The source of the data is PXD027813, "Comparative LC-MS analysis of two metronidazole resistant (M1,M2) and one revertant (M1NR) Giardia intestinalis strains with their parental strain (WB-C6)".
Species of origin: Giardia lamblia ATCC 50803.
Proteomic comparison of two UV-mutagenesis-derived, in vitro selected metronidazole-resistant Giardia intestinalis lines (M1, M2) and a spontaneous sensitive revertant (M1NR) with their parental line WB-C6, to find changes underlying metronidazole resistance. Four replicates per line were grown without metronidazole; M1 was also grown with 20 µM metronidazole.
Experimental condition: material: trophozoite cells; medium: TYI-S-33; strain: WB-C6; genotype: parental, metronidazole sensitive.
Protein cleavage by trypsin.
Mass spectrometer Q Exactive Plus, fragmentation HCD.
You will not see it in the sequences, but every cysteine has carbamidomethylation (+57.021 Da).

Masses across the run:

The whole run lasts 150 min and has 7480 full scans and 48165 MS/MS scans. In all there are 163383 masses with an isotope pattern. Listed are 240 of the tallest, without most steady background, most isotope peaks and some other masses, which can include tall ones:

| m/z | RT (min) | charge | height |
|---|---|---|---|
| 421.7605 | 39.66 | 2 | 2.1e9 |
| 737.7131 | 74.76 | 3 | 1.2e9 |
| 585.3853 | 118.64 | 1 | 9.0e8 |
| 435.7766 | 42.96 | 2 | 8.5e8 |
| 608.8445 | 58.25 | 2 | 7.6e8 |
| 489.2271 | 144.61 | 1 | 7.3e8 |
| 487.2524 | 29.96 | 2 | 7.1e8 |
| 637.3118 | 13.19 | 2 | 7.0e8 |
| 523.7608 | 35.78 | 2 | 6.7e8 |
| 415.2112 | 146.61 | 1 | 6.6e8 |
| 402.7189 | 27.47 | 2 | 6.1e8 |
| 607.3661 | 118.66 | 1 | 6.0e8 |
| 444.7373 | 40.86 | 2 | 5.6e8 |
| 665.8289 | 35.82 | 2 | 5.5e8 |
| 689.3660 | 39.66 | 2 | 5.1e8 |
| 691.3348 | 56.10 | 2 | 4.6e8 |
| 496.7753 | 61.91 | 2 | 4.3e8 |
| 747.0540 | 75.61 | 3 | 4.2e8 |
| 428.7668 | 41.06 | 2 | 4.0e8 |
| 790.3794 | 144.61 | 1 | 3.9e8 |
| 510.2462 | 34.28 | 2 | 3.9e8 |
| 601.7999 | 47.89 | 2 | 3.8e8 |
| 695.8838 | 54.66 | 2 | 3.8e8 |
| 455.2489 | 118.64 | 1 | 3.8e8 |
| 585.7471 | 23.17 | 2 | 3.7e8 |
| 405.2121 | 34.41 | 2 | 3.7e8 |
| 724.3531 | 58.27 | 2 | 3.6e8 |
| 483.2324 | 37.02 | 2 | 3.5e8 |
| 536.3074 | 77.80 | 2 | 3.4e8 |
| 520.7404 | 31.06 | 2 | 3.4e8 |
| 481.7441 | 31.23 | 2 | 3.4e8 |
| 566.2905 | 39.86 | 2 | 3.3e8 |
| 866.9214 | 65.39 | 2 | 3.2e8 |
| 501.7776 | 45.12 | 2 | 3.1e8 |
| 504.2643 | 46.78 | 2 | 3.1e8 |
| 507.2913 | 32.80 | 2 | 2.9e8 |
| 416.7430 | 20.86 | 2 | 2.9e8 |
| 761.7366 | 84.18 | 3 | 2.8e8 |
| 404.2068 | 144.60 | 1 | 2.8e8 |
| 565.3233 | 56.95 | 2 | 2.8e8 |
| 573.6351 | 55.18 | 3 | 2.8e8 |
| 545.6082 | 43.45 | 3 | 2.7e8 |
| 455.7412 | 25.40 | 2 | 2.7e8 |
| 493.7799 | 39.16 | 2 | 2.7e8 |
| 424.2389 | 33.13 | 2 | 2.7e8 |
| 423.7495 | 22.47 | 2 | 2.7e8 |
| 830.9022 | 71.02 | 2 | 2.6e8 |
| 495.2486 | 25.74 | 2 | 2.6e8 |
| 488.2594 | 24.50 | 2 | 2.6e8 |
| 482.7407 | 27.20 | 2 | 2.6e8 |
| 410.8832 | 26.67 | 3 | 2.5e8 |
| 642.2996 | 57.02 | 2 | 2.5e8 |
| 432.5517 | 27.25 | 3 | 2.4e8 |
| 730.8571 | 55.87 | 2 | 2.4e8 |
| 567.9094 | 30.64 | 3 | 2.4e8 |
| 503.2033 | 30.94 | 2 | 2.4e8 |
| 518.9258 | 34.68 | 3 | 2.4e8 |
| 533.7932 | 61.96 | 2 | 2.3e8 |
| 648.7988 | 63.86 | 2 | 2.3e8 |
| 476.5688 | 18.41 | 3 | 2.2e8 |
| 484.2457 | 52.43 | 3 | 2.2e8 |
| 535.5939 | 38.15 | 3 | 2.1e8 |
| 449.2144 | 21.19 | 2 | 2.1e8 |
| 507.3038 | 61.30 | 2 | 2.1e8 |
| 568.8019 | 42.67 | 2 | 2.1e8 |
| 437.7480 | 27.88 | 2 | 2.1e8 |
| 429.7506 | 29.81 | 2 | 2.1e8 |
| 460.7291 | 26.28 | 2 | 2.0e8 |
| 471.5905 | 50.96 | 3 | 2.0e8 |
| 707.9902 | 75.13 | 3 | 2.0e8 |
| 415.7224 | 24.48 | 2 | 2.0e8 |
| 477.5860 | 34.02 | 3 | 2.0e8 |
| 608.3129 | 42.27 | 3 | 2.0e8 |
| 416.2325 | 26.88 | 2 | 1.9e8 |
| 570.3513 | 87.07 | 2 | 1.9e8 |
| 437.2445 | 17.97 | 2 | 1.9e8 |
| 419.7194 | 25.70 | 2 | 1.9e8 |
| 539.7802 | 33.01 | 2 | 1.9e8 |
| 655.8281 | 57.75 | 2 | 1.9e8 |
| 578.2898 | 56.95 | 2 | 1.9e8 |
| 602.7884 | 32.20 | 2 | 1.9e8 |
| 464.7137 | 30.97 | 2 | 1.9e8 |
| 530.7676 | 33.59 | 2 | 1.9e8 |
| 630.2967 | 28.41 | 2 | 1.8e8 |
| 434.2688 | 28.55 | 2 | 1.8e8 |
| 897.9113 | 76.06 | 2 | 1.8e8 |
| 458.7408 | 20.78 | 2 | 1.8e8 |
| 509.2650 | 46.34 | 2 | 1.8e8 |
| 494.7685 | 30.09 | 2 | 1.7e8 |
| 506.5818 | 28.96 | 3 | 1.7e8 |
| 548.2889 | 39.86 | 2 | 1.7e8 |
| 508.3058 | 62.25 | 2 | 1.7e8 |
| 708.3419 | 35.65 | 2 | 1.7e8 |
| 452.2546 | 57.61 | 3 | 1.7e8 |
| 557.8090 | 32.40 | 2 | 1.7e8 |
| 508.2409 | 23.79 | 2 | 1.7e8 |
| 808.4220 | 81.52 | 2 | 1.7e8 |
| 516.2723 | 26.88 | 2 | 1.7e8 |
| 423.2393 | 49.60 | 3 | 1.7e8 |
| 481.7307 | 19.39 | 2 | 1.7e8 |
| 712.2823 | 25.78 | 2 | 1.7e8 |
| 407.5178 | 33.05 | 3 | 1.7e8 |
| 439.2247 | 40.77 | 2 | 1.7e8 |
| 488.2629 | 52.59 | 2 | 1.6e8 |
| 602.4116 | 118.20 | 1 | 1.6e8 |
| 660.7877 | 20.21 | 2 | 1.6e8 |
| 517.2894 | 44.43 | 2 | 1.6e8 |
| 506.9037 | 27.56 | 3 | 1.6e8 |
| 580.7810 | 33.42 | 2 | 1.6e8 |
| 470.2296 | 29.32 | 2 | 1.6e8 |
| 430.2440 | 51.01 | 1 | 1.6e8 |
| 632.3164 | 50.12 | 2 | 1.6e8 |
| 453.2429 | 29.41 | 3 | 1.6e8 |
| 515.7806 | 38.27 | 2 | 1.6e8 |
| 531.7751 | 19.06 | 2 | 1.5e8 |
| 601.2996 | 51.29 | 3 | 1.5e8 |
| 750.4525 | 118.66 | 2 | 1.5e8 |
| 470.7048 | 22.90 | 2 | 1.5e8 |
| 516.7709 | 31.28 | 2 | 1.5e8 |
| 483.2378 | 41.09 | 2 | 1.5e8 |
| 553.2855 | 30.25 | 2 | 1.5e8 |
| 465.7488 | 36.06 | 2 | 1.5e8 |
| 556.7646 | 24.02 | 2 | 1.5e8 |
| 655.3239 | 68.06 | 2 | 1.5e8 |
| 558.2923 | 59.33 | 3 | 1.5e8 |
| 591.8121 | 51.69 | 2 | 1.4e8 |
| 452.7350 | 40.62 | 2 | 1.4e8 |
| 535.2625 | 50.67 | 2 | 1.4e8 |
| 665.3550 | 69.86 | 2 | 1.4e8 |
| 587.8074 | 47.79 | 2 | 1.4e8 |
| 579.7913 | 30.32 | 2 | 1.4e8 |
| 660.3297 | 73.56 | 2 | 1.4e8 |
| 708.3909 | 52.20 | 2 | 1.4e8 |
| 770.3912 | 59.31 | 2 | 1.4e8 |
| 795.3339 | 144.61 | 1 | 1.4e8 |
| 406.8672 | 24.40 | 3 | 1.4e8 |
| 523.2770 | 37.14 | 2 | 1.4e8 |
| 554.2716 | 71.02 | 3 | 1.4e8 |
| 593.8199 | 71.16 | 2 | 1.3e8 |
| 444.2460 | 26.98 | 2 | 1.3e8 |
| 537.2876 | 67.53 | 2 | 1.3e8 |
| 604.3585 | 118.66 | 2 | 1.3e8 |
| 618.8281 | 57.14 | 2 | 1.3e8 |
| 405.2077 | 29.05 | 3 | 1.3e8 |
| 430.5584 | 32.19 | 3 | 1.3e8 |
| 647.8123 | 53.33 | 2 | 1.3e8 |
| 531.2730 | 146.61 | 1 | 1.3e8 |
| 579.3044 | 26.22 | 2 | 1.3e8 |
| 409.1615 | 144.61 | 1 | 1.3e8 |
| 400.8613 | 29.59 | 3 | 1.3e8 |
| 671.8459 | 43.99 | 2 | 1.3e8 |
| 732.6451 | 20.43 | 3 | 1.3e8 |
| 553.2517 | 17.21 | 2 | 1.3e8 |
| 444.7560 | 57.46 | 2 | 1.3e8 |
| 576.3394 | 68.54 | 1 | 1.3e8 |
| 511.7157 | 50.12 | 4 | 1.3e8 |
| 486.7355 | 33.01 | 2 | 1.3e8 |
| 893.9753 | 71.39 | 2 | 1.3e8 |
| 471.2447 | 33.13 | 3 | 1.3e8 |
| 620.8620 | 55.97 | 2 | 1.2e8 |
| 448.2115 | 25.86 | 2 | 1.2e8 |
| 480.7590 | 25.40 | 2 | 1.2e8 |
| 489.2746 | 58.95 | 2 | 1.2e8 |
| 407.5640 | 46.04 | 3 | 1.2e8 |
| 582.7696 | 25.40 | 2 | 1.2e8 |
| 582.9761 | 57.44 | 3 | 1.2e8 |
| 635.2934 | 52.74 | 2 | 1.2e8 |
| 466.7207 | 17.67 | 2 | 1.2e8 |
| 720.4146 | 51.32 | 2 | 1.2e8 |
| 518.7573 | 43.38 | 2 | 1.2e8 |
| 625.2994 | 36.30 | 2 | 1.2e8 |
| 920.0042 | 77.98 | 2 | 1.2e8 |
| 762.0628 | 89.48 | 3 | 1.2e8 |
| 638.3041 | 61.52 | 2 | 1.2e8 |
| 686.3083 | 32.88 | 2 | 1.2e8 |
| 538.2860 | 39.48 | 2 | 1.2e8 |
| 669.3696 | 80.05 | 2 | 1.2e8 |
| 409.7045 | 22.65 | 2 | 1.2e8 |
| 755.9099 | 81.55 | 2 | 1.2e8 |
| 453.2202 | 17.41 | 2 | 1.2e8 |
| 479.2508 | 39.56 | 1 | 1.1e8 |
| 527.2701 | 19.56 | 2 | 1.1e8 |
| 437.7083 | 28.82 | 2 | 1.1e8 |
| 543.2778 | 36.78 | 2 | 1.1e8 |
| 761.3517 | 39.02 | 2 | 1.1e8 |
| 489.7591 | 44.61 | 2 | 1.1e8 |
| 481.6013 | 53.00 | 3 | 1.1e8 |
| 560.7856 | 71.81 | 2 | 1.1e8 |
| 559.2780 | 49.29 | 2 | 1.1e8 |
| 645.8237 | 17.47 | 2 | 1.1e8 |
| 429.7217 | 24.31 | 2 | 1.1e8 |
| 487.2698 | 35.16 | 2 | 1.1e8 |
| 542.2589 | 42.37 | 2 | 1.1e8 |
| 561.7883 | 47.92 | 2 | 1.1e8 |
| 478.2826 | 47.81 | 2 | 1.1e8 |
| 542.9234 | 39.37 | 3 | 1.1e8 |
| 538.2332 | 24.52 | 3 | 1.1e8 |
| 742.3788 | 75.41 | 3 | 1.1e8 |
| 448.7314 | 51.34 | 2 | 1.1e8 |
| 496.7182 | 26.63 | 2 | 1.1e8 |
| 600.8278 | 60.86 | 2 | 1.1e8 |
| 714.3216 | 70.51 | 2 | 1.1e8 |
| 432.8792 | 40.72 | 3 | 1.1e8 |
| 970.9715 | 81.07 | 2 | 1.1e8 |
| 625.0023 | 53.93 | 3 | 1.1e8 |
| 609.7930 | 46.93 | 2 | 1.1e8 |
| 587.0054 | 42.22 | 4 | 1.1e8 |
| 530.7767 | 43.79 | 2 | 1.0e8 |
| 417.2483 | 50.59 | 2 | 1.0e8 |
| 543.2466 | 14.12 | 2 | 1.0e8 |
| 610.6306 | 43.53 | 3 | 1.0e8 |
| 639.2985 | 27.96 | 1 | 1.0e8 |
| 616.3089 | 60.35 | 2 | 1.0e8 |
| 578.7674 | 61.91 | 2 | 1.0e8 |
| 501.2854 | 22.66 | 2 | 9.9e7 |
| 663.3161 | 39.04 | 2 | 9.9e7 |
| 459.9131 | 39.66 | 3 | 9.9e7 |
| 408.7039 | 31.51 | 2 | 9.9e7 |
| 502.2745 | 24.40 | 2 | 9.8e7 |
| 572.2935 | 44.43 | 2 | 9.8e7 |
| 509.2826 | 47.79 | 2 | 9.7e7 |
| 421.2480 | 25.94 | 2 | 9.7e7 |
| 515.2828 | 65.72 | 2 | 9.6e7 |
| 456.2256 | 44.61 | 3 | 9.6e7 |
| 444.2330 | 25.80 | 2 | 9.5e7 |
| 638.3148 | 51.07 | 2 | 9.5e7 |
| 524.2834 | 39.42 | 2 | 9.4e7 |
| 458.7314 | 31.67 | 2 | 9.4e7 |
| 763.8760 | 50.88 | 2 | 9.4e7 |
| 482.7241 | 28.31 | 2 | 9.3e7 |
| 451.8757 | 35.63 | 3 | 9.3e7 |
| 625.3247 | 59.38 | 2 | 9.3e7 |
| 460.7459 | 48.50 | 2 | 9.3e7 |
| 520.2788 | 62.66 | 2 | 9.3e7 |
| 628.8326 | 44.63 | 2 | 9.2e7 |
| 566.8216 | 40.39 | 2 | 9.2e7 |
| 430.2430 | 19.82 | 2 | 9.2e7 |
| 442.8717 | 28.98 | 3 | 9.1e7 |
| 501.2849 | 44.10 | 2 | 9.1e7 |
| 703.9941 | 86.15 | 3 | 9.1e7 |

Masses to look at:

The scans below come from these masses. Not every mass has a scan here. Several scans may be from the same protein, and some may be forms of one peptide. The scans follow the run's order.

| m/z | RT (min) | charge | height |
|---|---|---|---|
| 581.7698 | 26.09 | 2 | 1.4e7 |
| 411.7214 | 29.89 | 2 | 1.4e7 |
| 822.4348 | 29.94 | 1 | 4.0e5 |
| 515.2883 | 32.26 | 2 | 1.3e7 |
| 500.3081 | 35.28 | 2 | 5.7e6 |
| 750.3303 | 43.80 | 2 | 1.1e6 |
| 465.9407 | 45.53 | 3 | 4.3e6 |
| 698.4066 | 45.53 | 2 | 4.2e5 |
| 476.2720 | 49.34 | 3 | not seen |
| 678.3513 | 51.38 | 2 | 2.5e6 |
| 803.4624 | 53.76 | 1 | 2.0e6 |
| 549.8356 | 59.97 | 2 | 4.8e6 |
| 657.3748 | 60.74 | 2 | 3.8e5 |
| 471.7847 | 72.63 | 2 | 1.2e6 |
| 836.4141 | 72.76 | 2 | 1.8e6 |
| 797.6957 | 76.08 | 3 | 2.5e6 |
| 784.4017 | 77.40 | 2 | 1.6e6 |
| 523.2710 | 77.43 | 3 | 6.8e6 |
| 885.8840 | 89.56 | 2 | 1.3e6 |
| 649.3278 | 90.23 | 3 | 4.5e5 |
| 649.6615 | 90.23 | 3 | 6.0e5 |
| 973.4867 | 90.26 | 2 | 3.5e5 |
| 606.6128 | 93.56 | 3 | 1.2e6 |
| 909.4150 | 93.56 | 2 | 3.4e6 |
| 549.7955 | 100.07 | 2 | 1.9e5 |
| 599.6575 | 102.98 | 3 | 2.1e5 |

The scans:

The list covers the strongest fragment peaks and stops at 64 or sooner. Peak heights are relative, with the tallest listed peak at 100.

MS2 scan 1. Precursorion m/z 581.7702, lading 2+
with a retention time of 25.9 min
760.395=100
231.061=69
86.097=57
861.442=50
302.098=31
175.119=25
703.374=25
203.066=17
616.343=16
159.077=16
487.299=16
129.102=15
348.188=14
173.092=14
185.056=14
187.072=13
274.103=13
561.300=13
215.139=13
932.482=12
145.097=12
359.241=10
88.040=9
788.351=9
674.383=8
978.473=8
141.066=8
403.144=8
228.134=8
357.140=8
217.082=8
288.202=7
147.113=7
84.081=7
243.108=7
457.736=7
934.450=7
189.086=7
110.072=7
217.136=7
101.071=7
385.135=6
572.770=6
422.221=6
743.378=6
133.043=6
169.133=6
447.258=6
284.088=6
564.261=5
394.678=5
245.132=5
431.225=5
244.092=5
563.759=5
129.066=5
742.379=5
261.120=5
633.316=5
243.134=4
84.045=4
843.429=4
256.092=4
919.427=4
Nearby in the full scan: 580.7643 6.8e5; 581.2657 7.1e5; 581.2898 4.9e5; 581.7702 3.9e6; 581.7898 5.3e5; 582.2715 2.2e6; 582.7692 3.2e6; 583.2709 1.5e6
Proposed peptides:
- DDATGSEQALR	0.99
From: Uncharacterized protein (GL50803_004259, A8BHA7)
Assigned peaks: 84.05 [immonium E-H2O] | 86.10 [immonium L/I] | 88.04 [a1] | 101.07 [immonium Q] | 141.07 [internal TG-H2O] | 145.10 [internal AT-CO] | 159.08 [internal TG] | 173.09 [internal AT] | 175.12 [y1] | 189.09 [internal SE-CO] | 203.07 [a2] | 217.08 [internal SE] | 231.06 [b2] | 274.10 [a3] | 284.09 [b3-H2O] | 288.20 [y2] | 302.10 [b3] | 359.24 [y3] | 385.14 [b4-H2O] | 403.14 [b4] | 422.22 [y8-H2O++] | 431.23 [y8++] | 457.74 [y9-H2O++] | 487.30 [y4] | 572.77 [precursor-H2O++] | 616.34 [y5] | 703.37 [y6] | 742.38 [y7-H2O] | 760.40 [y7] | 843.43 [y8-H2O] | 861.44 [y8] | 932.48 [y9]
Further peaks fit a co-eluting peptide: ADGCSLNVGGSK/2 at m/z 582.77, with 147.11 [y1] | 187.07 [b2] | 244.09 [b3] | 348.19 [y4] | 447.26 [y5] | 561.30 [y6] | 674.38 [y7] | 978.47 [y10]

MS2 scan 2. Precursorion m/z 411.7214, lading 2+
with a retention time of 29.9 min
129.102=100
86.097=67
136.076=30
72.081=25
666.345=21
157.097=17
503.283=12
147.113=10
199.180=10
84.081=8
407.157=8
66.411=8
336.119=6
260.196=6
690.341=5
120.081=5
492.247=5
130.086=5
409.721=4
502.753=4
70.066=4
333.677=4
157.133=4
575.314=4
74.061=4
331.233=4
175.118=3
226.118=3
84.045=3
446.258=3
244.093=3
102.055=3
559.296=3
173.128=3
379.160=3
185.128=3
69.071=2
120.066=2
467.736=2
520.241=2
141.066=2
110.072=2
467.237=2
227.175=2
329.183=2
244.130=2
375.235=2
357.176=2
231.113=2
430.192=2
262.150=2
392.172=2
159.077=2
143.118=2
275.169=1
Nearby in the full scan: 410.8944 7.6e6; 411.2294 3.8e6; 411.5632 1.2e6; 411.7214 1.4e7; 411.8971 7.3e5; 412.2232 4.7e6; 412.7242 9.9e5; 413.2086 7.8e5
Proposed peptides:
- GVYGDAIK	0.99
From: Annexin E1 (ANXE1, Q9NFS4)
Assigned peaks: 72.08 [immonium V] | 84.08 [immonium K-NH3] | 86.10 [immonium L/I] | 129.10 [a2] | 130.09 [y1-NH3] | 136.08 [immonium Y] | 147.11 [y1] | 157.10 [b2] | 157.13 [internal AI-CO] | 185.13 [internal AI] | 244.09 [internal GDA] | 260.20 [y2] | 331.23 [y3] | 333.68 [y6++] | 336.12 [internal YGD] | 357.18 [internal GDAI] | 407.16 [internal YGDA] | 446.26 [y4] | 503.28 [y5] | 666.35 [y6]

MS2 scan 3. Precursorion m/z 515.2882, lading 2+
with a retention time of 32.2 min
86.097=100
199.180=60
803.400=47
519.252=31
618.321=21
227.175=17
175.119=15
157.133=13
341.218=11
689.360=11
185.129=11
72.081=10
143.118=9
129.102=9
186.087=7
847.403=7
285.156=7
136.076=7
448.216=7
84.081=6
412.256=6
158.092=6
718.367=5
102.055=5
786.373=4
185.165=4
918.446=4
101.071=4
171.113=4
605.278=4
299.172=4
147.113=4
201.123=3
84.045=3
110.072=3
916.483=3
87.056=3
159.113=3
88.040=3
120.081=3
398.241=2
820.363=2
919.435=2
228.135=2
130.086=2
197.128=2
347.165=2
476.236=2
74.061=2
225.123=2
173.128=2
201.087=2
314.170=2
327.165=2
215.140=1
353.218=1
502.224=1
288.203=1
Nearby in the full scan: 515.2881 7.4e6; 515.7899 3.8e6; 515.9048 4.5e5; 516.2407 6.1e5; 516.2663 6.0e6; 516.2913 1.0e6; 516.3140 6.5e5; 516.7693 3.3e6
Proposed peptides:
- LINAVATGDR	0.99
From: Annexin E1 (ANXE1, Q9NFS4)
Assigned peaks: 72.08 [immonium V] | 74.06 [immonium T] | 86.10 [immonium L/I] | 87.06 [immonium N] | 88.04 [immonium D] | 143.12 [internal AV-CO] | 158.09 [y1-NH3] | 171.11 [internal AV] | 175.12 [y1] | 186.09 [internal NA] | 199.18 [a2] | 227.18 [b2] | 228.14 [internal IN] | 285.16 [internal NAV] | 299.17 [internal INA] | 341.22 [b3] | 347.17 [y3] | 398.24 [internal INAV] | 412.26 [b4] | 448.22 [y4] | 502.22 [y5-NH3] | 519.25 [y5] | 618.32 [y6] | 689.36 [y7] | 786.37 [y8-NH3] | 803.40 [y8] | 916.48 [y9]

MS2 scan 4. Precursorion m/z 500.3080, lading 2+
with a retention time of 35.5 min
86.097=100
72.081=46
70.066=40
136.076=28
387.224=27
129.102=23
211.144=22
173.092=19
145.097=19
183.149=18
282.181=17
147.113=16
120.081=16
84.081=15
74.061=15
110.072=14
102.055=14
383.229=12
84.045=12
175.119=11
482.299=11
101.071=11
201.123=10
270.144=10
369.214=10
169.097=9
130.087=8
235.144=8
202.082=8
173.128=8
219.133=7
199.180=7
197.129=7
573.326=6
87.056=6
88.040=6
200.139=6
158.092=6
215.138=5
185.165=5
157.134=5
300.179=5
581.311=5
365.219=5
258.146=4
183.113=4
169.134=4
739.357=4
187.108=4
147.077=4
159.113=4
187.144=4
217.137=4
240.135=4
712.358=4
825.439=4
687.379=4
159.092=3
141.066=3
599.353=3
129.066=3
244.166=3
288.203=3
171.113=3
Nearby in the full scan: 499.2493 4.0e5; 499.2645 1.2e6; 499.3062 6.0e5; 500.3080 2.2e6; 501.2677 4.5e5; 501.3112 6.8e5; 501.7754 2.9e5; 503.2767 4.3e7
Proposed peptides: unknown

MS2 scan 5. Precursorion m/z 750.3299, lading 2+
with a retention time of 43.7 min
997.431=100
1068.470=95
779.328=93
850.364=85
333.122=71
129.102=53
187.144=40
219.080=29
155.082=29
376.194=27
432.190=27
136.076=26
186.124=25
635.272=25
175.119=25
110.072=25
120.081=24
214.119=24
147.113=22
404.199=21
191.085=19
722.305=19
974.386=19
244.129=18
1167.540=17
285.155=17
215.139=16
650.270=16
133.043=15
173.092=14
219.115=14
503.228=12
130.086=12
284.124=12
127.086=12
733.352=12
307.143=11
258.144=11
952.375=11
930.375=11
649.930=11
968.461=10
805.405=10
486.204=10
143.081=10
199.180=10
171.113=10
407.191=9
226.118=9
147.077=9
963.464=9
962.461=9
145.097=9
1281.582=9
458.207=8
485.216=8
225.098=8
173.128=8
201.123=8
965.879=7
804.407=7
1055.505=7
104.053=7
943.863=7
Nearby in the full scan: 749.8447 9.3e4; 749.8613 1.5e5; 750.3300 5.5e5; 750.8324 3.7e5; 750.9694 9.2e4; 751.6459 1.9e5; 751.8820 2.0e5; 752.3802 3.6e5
Proposed peptides:
- SMNVAFAGSGSDSNR	0.99
From: Annexin E1 (ANXE1, Q9NFS4)
Assigned peaks: 104.05 [immonium M] | 120.08 [immonium F] | 171.11 [internal VA] | 175.12 [y1] | 186.12 [internal NV-CO] | 191.09 [a2] | 214.12 [internal NV] | 219.08 [b2] | 285.16 [internal NVA] | 333.12 [b3] | 376.19 [y3] | 404.20 [a4] | 432.19 [b4] | 485.22 [b5-H2O] | 486.20 [b5-NH3] | 503.23 [b5] | 635.27 [y6] | 722.31 [y7] | 779.33 [y8] | 850.36 [y9] | 997.43 [y10] | 1068.47 [y11] | 1167.54 [y12] | 1281.58 [y13]

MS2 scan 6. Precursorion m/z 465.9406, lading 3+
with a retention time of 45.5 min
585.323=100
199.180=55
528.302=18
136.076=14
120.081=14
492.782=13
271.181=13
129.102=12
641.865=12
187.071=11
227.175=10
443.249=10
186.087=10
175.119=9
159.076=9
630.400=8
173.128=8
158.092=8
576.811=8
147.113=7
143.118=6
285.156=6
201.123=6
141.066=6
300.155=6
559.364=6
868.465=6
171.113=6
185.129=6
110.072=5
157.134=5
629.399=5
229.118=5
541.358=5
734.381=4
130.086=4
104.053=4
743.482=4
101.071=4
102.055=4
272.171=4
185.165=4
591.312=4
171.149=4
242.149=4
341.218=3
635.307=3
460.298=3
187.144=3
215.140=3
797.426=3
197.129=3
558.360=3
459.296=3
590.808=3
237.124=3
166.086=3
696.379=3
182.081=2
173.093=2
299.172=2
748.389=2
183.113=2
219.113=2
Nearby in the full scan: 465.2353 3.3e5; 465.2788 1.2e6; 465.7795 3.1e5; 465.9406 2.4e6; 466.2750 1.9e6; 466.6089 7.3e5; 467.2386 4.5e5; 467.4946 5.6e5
Relative to scan 3, the neutral mass is about 366.24 Da heavier. The peaks in common include that scan's b2, b3 and y1.
Proposed peptides:
- LINAVATGDRIPR	0.99
From: Annexin E1 (ANXE1, Q9NFS4)
Assigned peaks: 141.07 [internal TG-H2O] | 143.12 [internal AV-CO] | 158.09 [y1-NH3] | 159.08 [internal TG] | 171.11 [internal AV] | 173.09 [internal AT] | 175.12 [y1] | 186.09 [internal NA] | 199.18 [a2] | 227.18 [b2] | 242.15 [internal AVA] | 271.18 [y4++] | 272.17 [y2] | 285.16 [internal NAV] | 299.17 [internal INA] | 341.22 [b3] | 443.25 [y8++] | 492.78 [y9++] | 528.30 [y10++] | 541.36 [y4] | 576.81 [y11-NH3++] | 585.32 [y11++] | 641.87 [y12++] | 696.38 [y6-NH3] | 797.43 [y7-NH3] | 868.47 [y8-NH3]

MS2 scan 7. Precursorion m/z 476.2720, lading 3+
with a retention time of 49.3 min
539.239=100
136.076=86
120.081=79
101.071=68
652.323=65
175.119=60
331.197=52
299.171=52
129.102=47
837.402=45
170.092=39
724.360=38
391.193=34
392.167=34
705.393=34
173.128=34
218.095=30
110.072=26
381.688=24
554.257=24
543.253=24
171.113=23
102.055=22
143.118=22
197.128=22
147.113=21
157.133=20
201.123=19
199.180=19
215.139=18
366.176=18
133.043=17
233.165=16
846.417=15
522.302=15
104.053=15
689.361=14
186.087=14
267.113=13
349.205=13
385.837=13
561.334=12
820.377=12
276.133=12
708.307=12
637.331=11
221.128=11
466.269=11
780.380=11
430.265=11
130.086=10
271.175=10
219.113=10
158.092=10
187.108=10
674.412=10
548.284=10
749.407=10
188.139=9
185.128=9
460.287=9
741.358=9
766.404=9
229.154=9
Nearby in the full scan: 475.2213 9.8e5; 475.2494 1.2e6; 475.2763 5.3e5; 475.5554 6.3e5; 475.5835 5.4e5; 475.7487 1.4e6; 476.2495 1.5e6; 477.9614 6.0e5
Proposed peptides: unknown

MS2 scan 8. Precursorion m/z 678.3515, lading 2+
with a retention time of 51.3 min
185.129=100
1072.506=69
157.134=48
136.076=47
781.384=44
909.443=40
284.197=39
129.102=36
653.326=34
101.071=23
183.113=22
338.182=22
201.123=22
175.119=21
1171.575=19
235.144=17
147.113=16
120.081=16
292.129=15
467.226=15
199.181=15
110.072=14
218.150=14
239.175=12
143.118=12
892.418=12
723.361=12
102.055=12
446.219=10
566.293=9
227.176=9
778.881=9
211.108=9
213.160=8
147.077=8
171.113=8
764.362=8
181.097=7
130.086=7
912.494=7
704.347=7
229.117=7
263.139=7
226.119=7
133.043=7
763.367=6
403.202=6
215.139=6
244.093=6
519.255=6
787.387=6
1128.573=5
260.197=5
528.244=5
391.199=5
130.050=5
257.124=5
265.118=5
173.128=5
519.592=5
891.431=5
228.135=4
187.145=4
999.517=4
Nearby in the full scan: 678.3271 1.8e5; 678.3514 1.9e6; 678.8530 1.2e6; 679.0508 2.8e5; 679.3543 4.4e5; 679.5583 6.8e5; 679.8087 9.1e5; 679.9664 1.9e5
Proposed peptides:
- ALVYQQSVEYR	0.99
From: Uncharacterized protein (GL50803_004259, A8BHA7)
Assigned peaks: 101.07 [immonium Q] | 102.06 [immonium E] | 136.08 [immonium Y] | 157.13 [a2] | 175.12 [y1] | 185.13 [b2] | 201.12 [internal VE-CO] | 211.11 [internal VE-H2O] | 213.16 [internal LV] | 229.12 [internal VE] | 235.14 [internal VY-CO] | 257.12 [internal QQ] | 263.14 [internal VY] | 284.20 [b3] | 292.13 [internal YQ] | 338.18 [y2] | 391.20 [y6++] | 446.22 [y7-H2O++] | 467.23 [y3] | 519.26 [internal VYQQ] | 528.24 [y8-NH3++] | 566.29 [y4] | 653.33 [y5] | 763.37 [y6-H2O] | 764.36 [y6-NH3] | 781.38 [y6] | 891.43 [y7-H2O] | 892.42 [y7-NH3] | 909.44 [y7] | 1072.51 [y8] | 1171.58 [y9]

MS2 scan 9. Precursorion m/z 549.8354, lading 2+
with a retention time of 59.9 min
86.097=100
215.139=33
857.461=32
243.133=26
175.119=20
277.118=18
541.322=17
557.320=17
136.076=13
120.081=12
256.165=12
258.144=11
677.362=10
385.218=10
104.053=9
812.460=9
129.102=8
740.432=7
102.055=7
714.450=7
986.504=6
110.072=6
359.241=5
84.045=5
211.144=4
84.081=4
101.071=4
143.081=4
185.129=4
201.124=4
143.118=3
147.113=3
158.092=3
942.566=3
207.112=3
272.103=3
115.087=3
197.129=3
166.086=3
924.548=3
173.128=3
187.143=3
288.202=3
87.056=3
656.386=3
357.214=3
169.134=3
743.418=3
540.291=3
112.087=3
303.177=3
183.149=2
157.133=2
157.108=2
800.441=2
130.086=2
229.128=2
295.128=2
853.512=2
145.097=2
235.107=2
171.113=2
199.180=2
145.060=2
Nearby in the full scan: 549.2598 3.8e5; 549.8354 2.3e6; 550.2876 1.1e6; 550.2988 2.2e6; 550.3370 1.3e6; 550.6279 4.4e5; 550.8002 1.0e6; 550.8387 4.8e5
Proposed peptides:
- RLDLIEIAR	0.99
From: Annexin E1 (ANXE1, Q9NFS4)
Assigned peaks: 84.05 [immonium E-H2O] | 86.10 [immonium L/I] | 102.06 [immonium E] | 112.09 [immonium R-NH3] | 157.11 [y1-H2O] | 158.09 [y1-NH3] | 175.12 [y1] | 229.13 [y2-NH3] | 359.24 [y3] | 385.22 [b3] | 541.32 [precursor-NH3++] | 714.45 [y6] | 740.43 [b6] | 812.46 [y7-NH3] | 853.51 [b7] | 924.55 [b8] | 942.57 [y8]

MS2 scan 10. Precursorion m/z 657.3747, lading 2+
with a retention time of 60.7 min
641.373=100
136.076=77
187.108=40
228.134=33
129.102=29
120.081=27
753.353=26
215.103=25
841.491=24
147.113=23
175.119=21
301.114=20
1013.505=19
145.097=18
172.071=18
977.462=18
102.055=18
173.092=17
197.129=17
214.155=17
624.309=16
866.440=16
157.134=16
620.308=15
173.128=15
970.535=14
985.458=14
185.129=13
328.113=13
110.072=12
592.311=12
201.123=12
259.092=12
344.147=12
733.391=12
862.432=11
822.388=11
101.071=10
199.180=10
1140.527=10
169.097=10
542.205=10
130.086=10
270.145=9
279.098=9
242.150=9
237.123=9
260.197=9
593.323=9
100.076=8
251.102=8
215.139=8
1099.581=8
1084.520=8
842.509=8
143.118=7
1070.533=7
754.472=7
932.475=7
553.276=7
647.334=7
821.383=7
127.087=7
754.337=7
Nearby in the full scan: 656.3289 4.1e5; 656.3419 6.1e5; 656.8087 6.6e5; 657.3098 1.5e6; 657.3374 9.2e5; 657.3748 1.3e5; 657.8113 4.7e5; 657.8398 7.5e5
Proposed peptides: no reliable match
A peptide near this m/z would explain some peaks: NGEFLEAYSGAR/2 at m/z 657.31, with 172.07 [b2] | 175.12 [y1] | 301.11 [b3] | 553.28 [y5] | 624.31 [y6] | 753.35 [y7] | 866.44 [y8] | 1013.51 [y9]

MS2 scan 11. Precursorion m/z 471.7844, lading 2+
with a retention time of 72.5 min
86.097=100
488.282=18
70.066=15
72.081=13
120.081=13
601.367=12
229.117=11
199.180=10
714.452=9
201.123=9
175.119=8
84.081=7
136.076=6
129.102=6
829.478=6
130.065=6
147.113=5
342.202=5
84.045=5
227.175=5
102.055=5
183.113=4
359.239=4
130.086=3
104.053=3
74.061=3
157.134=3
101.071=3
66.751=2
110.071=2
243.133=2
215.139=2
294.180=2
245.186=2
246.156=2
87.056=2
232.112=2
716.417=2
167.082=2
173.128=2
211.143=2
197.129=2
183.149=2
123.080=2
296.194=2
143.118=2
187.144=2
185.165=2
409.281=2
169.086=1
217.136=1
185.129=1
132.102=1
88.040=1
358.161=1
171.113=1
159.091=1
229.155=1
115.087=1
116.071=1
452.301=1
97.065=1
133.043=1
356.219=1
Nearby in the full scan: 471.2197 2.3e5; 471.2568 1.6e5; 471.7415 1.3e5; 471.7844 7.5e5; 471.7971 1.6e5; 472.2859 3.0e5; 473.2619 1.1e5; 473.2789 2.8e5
Compared with scan 9, this peptide measures about 156.10 Da lighter. The peaks in common include that scan's y1, y3 and y6. Shifted by that mass: scan 9's b3 to 229.12 (b2 here).
Proposed peptides:
- LDLIEIAR	0.99
From: Annexin E1 (ANXE1, Q9NFS4)
Assigned peaks: 84.05 [immonium E-H2O] | 86.10 [immonium L/I] | 88.04 [immonium D] | 102.06 [immonium E] | 157.13 [internal IA-CO] | 175.12 [y1] | 185.13 [internal IA] | 199.18 [internal LI-CO] | 201.12 [a2] | 215.14 [internal IE-CO] | 227.18 [internal LI] | 229.12 [b2] | 243.13 [internal IE] | 246.16 [y2] | 342.20 [b3] | 356.22 [internal LIE] | 359.24 [y3] | 488.28 [y4] | 601.37 [y5] | 714.45 [y6] | 829.48 [y7]

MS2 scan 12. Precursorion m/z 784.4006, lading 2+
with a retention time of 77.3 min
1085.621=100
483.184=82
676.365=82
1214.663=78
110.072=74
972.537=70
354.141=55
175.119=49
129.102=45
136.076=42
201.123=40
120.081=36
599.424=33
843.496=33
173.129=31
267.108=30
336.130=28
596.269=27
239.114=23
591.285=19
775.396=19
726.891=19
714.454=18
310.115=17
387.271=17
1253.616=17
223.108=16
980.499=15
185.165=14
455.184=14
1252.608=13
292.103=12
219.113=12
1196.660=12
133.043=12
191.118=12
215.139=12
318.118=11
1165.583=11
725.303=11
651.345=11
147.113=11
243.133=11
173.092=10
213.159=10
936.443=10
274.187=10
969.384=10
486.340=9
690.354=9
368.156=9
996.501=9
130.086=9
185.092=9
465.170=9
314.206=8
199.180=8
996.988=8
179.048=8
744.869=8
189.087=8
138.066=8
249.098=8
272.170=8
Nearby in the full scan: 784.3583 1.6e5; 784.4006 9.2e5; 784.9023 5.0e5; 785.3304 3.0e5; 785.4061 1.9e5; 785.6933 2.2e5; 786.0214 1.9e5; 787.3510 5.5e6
Proposed peptides:
- DTHELEEDLVLVR	0.99
From: Annexin E1 (ANXE1, Q9NFS4)
Assigned peaks: 110.07 [immonium H] | 175.12 [y1] | 185.17 [internal LV-CO] | 189.09 [a2] | 213.16 [internal LV] | 215.14 [internal EL-CO] | 239.11 [internal TH] | 243.13 [internal EL] | 249.10 [internal HE-H2O] | 267.11 [internal HE] | 274.19 [y2] | 336.13 [b3-H2O] | 354.14 [b3] | 368.16 [internal THE] | 387.27 [y3] | 465.17 [b4-H2O] | 483.18 [b4] | 486.34 [y4] | 596.27 [b5] | 599.42 [y5] | 676.37 [y11++] | 714.45 [y6] | 726.89 [y12++] | 775.40 [precursor-H2O++] | 843.50 [y7] | 969.38 [b8] | 972.54 [y8] | 1085.62 [y9] | 1196.66 [y10-H2O] | 1214.66 [y10]

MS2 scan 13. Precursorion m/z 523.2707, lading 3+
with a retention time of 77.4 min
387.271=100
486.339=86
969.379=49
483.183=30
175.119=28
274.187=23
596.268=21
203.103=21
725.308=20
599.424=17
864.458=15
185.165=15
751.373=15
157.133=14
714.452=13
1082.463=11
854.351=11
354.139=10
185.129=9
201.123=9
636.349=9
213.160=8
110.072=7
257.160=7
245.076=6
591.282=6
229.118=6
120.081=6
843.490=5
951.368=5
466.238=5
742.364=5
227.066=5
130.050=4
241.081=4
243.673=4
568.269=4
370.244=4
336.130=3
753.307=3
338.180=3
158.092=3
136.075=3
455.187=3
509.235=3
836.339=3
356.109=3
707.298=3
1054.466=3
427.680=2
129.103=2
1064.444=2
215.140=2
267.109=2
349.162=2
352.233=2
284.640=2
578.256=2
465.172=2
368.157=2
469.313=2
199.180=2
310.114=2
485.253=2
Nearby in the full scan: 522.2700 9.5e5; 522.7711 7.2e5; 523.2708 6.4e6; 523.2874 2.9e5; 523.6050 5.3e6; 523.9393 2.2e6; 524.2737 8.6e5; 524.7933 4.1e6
Same neutral mass as scan 12, at another charge and at about the same time. Recurring here: scan 12's b8, y1, y2, y3, y4, y5, y6 and y7.
Proposed peptides:
- DTHELEEDLVLVR	0.99
From: Annexin E1 (ANXE1, Q9NFS4)
Assigned peaks: 110.07 [immonium H] | 158.09 [y1-NH3] | 175.12 [y1] | 185.17 [internal LV-CO] | 201.12 [internal DL-CO] | 213.16 [internal LV] | 227.07 [internal ED-H2O] | 229.12 [internal DL] | 243.67 [y4++] | 245.08 [internal ED] | 257.16 [y2-NH3] | 267.11 [internal HE] | 274.19 [y2] | 336.13 [b3-H2O] | 354.14 [b3] | 368.16 [internal THE] | 370.24 [y3-NH3] | 387.27 [y3] | 427.68 [b7++] | 455.19 [a4] | 465.17 [b4-H2O] | 469.31 [y4-NH3] | 483.18 [b4] | 486.34 [y4] | 509.24 [internal HELE] | 568.27 [a5] | 578.26 [b5-H2O] | 596.27 [b5] | 599.42 [y5] | 707.30 [b6-H2O] | 714.45 [y6] | 725.31 [b6] | 836.34 [b7-H2O] | 843.49 [y7] | 854.35 [b7] | 951.37 [b8-H2O] | 969.38 [b8] | 1054.47 [a9] | 1064.44 [b9-H2O] | 1082.46 [b9]

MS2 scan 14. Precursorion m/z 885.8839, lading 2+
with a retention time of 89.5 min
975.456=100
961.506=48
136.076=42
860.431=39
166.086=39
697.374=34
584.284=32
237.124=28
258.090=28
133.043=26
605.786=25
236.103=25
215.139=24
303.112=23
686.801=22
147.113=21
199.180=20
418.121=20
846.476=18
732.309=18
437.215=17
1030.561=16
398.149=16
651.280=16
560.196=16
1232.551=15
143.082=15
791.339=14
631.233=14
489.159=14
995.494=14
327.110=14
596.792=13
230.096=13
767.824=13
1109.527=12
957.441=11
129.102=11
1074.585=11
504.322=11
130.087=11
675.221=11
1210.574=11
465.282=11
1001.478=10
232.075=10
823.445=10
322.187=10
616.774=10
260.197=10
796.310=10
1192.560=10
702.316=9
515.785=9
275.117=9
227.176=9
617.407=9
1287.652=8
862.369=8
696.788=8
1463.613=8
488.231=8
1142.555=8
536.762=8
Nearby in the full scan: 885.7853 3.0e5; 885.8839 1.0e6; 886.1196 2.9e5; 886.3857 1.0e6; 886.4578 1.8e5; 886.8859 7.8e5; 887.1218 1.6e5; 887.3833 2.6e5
Proposed peptides:
- LAHDFLYDPCCAAAF	0.99
From: Annexin E1 (ANXE1, Q9NFS4)
Assigned peaks: 133.04 [immonium C(cam)] | 136.08 [immonium Y] | 166.09 [y1] | 237.12 [y2] | 303.11 [internal CAA] | 322.19 [b3] | 418.12 [internal PCC] | 437.22 [b4] | 488.23 [b8++] | 489.16 [internal PCCA] | 536.76 [b9++] | 560.20 [internal PCCAA] | 584.28 [b5] | 616.77 [b10++] | 631.23 [internal PCCAAA] | 696.79 [b11++] | 697.37 [b6] | 732.31 [b12++] | 767.82 [b13++] | 796.31 [y7] | 860.43 [b7] | 957.44 [b8-H2O] | 975.46 [b8] | 1232.55 [b10] | 1463.61 [b12]

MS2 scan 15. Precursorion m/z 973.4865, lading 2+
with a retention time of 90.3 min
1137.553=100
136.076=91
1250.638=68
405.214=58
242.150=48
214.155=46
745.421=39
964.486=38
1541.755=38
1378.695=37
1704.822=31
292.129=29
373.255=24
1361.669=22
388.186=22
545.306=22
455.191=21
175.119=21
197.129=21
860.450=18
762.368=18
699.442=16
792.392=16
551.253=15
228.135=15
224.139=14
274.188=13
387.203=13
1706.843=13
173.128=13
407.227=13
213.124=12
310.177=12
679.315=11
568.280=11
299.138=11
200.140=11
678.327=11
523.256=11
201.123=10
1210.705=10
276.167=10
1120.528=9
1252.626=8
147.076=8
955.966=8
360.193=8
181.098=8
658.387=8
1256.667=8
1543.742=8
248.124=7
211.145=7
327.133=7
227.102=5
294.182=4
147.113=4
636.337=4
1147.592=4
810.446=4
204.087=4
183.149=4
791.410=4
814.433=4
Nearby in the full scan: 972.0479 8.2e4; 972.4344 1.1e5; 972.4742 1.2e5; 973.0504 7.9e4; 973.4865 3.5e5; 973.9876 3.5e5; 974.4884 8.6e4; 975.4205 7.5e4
Proposed peptides:
- QLYYQLYNDSLGDVVR	0.99
From: Annexin E1 (ANXE1, Q9NFS4)
Assigned peaks: 136.08 [immonium Y] | 173.13 [internal SL-CO] | 175.12 [y1] | 201.12 [internal SL] | 214.16 [a2] | 224.14 [b2-H2O] | 242.15 [b2] | 274.19 [y2] | 292.13 [internal YQ] | 299.14 [internal YY-CO] | 327.13 [internal YY] | 373.26 [y3] | 387.20 [b3-H2O] | 388.19 [b3-NH3] | 405.21 [b3] | 455.19 [internal YYQ] | 545.31 [y5] | 551.25 [b4-NH3] | 568.28 [b4] | 658.39 [y6] | 678.33 [b5-H2O] | 679.32 [b5-NH3] | 745.42 [y7] | 791.41 [b6-H2O] | 792.39 [b6-NH3] | 860.45 [y8] | 964.49 [precursor-H2O++] | 1120.53 [y10-NH3] | 1137.55 [y10] | 1250.64 [y11] | 1361.67 [y12-NH3] | 1378.70 [y12] | 1541.76 [y13] | 1704.82 [y14]

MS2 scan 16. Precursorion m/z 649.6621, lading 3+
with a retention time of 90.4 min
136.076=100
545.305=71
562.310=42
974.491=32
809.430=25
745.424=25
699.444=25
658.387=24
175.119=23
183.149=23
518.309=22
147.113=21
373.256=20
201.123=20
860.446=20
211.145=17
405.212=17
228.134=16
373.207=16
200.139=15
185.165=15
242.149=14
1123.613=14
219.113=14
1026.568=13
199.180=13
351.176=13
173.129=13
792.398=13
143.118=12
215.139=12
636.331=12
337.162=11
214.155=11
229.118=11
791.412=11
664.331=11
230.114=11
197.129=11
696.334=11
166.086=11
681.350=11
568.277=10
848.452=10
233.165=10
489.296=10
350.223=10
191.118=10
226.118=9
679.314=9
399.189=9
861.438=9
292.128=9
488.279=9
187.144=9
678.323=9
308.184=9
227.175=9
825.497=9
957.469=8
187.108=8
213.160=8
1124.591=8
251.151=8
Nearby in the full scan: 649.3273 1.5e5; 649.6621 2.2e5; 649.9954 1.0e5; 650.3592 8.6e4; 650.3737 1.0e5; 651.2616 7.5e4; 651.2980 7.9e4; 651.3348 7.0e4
Proposed peptides:
- QLYYQLYNDSLGDVVR isolated at M+1	0.99
From: Annexin E1 (ANXE1, Q9NFS4)
Assigned peaks: 136.08 [immonium Y] | 173.13 [internal SL-CO] | 175.12 [y1] | 201.12 [internal SL] | 214.16 [a2] | 242.15 [b2] | 292.13 [internal YQ] | 373.26 [y3] | 405.21 [b3] | 488.28 [y4] | 545.31 [y5] | 568.28 [b4] | 658.39 [y6] | 678.32 [b5-H2O] | 679.31 [b5-NH3] | 696.33 [b5] | 745.42 [y7] | 791.41 [b6-H2O] | 792.40 [b6-NH3] | 860.45 [y8] | 957.47 [y9-NH3] | 974.49 [y9]

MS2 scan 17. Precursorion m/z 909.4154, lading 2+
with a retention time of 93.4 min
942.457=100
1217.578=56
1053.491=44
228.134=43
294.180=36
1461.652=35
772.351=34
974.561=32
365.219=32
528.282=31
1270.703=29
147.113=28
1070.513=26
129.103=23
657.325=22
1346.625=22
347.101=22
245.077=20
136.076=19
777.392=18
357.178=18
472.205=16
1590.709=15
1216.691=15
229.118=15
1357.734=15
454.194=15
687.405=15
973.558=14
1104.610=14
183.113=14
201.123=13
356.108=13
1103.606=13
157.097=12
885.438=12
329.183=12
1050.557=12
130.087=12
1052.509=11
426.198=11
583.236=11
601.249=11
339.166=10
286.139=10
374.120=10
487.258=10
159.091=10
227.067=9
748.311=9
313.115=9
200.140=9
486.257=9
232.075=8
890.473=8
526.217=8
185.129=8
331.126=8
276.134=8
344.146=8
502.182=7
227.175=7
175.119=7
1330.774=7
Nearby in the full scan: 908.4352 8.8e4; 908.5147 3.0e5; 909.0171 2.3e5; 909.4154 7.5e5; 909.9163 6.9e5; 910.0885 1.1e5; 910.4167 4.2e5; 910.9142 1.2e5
Proposed peptides:
- AGVEDEFQGLDEYAFK	0.99
From: Annexin E1 (ANXE1, Q9NFS4)
Assigned peaks: 129.10 [y1-H2O] | 130.09 [y1-NH3] | 136.08 [immonium Y] | 147.11 [y1] | 157.10 [internal GV] | 200.14 [a3] | 201.12 [internal VE-CO] | 227.07 [internal ED-H2O] | 228.13 [b3] | 229.12 [internal VE] | 245.08 [internal ED] | 276.13 [internal FQ] | 286.14 [internal GVE] | 294.18 [y2] | 329.18 [a4] | 339.17 [b4-H2O] | 344.15 [internal VED] | 356.11 [internal EDE-H2O] | 357.18 [b4] | 365.22 [y3] | 374.12 [internal EDE] | 454.19 [b5-H2O] | 472.21 [b5] | 528.28 [y4] | 583.24 [b6-H2O] | 601.25 [b6] | 657.33 [y5] | 748.31 [b7] | 772.35 [y6] | 885.44 [y7] | 942.46 [y8] | 1052.51 [y9-H2O] | 1053.49 [y9-NH3] | 1070.51 [y9] | 1217.58 [y10] | 1346.63 [y11] | 1461.65 [y12] | 1590.71 [y13]

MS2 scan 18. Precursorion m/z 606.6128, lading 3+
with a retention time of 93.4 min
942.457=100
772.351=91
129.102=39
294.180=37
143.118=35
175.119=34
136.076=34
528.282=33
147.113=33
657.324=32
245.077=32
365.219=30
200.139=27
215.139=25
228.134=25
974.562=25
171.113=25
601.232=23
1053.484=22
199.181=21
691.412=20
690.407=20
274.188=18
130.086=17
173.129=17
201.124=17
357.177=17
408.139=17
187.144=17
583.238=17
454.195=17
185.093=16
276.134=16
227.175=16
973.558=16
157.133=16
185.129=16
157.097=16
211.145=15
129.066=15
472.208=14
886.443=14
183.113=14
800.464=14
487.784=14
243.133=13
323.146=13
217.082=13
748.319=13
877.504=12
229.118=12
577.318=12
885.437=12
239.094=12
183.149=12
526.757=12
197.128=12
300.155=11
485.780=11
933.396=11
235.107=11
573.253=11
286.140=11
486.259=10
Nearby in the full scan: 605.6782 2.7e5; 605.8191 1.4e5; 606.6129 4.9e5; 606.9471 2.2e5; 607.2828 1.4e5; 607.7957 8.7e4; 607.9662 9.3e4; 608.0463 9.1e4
The same neutral mass as scan 17, in a different charge state and at about the same time. Recurring here: scan 17's y1, y2, y3, y4, y5, y6, y7 and y8.
Proposed peptides:
- AGVEDEFQGLDEYAFK	0.99
From: Annexin E1 (ANXE1, Q9NFS4)
Assigned peaks: 129.07 [b2] | 129.10 [y1-H2O] | 130.09 [y1-NH3] | 136.08 [immonium Y] | 143.12 [internal GL-CO] | 147.11 [y1] | 157.10 [internal GV] | 171.11 [internal GL] | 183.11 [y3++] | 200.14 [a3] | 201.12 [internal VE-CO] | 217.08 [internal ED-CO] | 228.13 [b3] | 229.12 [internal VE] | 235.11 [internal YA] | 245.08 [internal ED] | 276.13 [internal FQ] | 286.14 [internal GVE] | 294.18 [y2] | 357.18 [b4] | 365.22 [y3] | 408.14 [internal DEY] | 454.20 [b5-H2O] | 472.21 [b5] | 526.76 [y9-H2O++] | 528.28 [y4] | 583.24 [b6-H2O] | 657.32 [y5] | 748.32 [b7] | 772.35 [y6] | 885.44 [y7] | 933.40 [b9] | 942.46 [y8] | 1053.48 [y9-NH3]

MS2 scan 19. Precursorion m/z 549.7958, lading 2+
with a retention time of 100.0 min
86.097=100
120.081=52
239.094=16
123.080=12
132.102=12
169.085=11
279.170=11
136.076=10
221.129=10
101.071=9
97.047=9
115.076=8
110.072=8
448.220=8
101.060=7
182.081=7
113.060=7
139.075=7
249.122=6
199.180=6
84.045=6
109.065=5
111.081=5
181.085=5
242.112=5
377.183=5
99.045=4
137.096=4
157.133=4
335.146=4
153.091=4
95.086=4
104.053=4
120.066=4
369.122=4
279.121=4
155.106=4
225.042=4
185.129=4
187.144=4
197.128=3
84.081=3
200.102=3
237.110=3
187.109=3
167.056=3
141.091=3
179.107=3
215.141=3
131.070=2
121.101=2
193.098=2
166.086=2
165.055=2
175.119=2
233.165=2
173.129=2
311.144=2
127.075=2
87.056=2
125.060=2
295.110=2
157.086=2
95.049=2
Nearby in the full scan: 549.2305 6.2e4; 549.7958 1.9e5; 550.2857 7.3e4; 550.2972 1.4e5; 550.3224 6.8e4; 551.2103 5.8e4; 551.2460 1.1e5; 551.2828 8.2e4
Proposed peptides:
- TFQAITGTFL	0.45
From: Annexin E1 (ANXE1, Q9NFS4), if the peptide is right
Assigned peaks: 84.05 [immonium Q-NH3] | 86.10 [immonium L/I] | 101.07 [immonium Q] | 120.08 [immonium F] | 132.10 [y1] | 157.13 [internal AI-CO] | 185.13 [internal AI] | 187.14 [internal IT-CO] | 197.13 [internal IT-H2O] | 200.10 [internal QA] | 215.14 [internal IT] | 221.13 [a2] | 249.12 [b2] | 279.17 [y2] | 377.18 [b3] | 448.22 [b4]

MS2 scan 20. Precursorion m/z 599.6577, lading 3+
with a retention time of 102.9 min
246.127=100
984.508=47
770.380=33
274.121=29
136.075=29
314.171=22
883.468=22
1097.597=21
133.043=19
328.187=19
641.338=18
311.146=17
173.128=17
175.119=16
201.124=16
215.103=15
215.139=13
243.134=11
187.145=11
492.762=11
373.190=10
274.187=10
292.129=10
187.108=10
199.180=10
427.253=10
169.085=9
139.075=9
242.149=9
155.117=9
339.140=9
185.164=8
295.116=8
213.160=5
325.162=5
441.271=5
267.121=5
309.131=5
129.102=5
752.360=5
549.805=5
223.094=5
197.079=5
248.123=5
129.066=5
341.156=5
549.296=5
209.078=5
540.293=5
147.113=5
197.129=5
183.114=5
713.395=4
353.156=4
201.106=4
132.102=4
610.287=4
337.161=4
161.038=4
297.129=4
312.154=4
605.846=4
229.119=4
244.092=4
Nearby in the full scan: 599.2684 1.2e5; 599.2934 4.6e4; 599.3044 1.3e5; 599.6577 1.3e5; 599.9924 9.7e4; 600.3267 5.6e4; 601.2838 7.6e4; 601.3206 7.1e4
Proposed peptides:
- CLVDVLLTIETHEVR	0.99
From: Annexin E1 (ANXE1, Q9NFS4)
Assigned peaks: 133.04 [a1] | 175.12 [y1] | 185.16 [internal LV-CO] | 187.11 [internal VD-CO] | 187.15 [internal LT-CO] | 197.13 [internal LT-H2O] | 201.12 [internal EV-CO] | 213.16 [internal LV] | 215.10 [internal VD] | 215.14 [internal LT] | 229.12 [internal EV] | 243.13 [internal IE] | 246.13 [a2] | 274.12 [b2] | 274.19 [y2] | 314.17 [internal VDV] | 328.19 [internal LVD] | 373.19 [b3] | 427.25 [internal LVDV] | 441.27 [internal DVLL] | 492.76 [y8++] | 540.29 [y4] | 549.30 [y9++] | 605.85 [y10++] | 641.34 [y5] | 752.36 [y6-H2O] | 770.38 [y6] | 883.47 [y7] | 984.51 [y8] | 1097.60 [y9]

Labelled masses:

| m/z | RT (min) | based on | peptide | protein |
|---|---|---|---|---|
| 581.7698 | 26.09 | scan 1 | DDATGSEQALR | Uncharacterized protein (A8BHA7) |
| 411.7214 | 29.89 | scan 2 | GVYGDAIK | ANXE1 |
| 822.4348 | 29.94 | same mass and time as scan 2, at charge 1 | GVYGDAIK | ANXE1 |
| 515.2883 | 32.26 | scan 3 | LINAVATGDR | ANXE1 |
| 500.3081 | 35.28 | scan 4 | unlabelled | - |
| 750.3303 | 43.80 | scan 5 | SMNVAFAGSGSDSNR | ANXE1 |
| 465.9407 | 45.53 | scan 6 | LINAVATGDRIPR | ANXE1 |
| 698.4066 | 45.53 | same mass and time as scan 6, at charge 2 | LINAVATGDRIPR | ANXE1 |
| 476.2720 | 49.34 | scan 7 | unlabelled | - |
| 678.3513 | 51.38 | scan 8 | ALVYQQSVEYR | Uncharacterized protein (A8BHA7) |
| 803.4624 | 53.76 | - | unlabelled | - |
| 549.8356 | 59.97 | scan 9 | RLDLIEIAR | ANXE1 |
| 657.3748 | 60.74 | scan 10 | unlabelled | - |
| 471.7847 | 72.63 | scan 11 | LDLIEIAR | ANXE1 |
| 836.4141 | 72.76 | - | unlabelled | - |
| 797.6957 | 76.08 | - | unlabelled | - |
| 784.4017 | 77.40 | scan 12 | DTHELEEDLVLVR | ANXE1 |
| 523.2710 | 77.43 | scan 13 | DTHELEEDLVLVR | ANXE1 |
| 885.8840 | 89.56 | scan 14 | LAHDFLYDPCCAAAF | ANXE1 |
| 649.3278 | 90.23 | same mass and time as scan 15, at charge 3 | QLYYQLYNDSLGDVVR | ANXE1 |
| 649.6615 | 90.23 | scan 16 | QLYYQLYNDSLGDVVR isolated at M+1 | ANXE1 |
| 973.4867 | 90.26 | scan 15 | QLYYQLYNDSLGDVVR | ANXE1 |
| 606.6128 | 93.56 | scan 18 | AGVEDEFQGLDEYAFK | ANXE1 |
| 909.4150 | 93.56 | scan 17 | AGVEDEFQGLDEYAFK | ANXE1 |
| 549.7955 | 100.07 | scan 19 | TFQAITGTFL (only a guess) | ANXE1, if the peptide is right |
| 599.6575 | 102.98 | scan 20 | CLVDVLLTIETHEVR | ANXE1 |

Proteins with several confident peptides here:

- Scans 1 and 8: 2 peptides of Uncharacterized protein (GL50803_004259, A8BHA7). These scans cover residues 196-206 and 252-262 of its 283 residues.
- Scans 2, 3, 5, 6, 9, 11, 12, 13, 14, 15, 16, 17, 18 and 20: 11 peptides of Annexin E1 (ANXE1, Q9NFS4). These scans cover residues 29-37, 103-117, 121-136, 148-173, 219-264 and 301-308 of its 337 residues. Scan 19 may belong here too.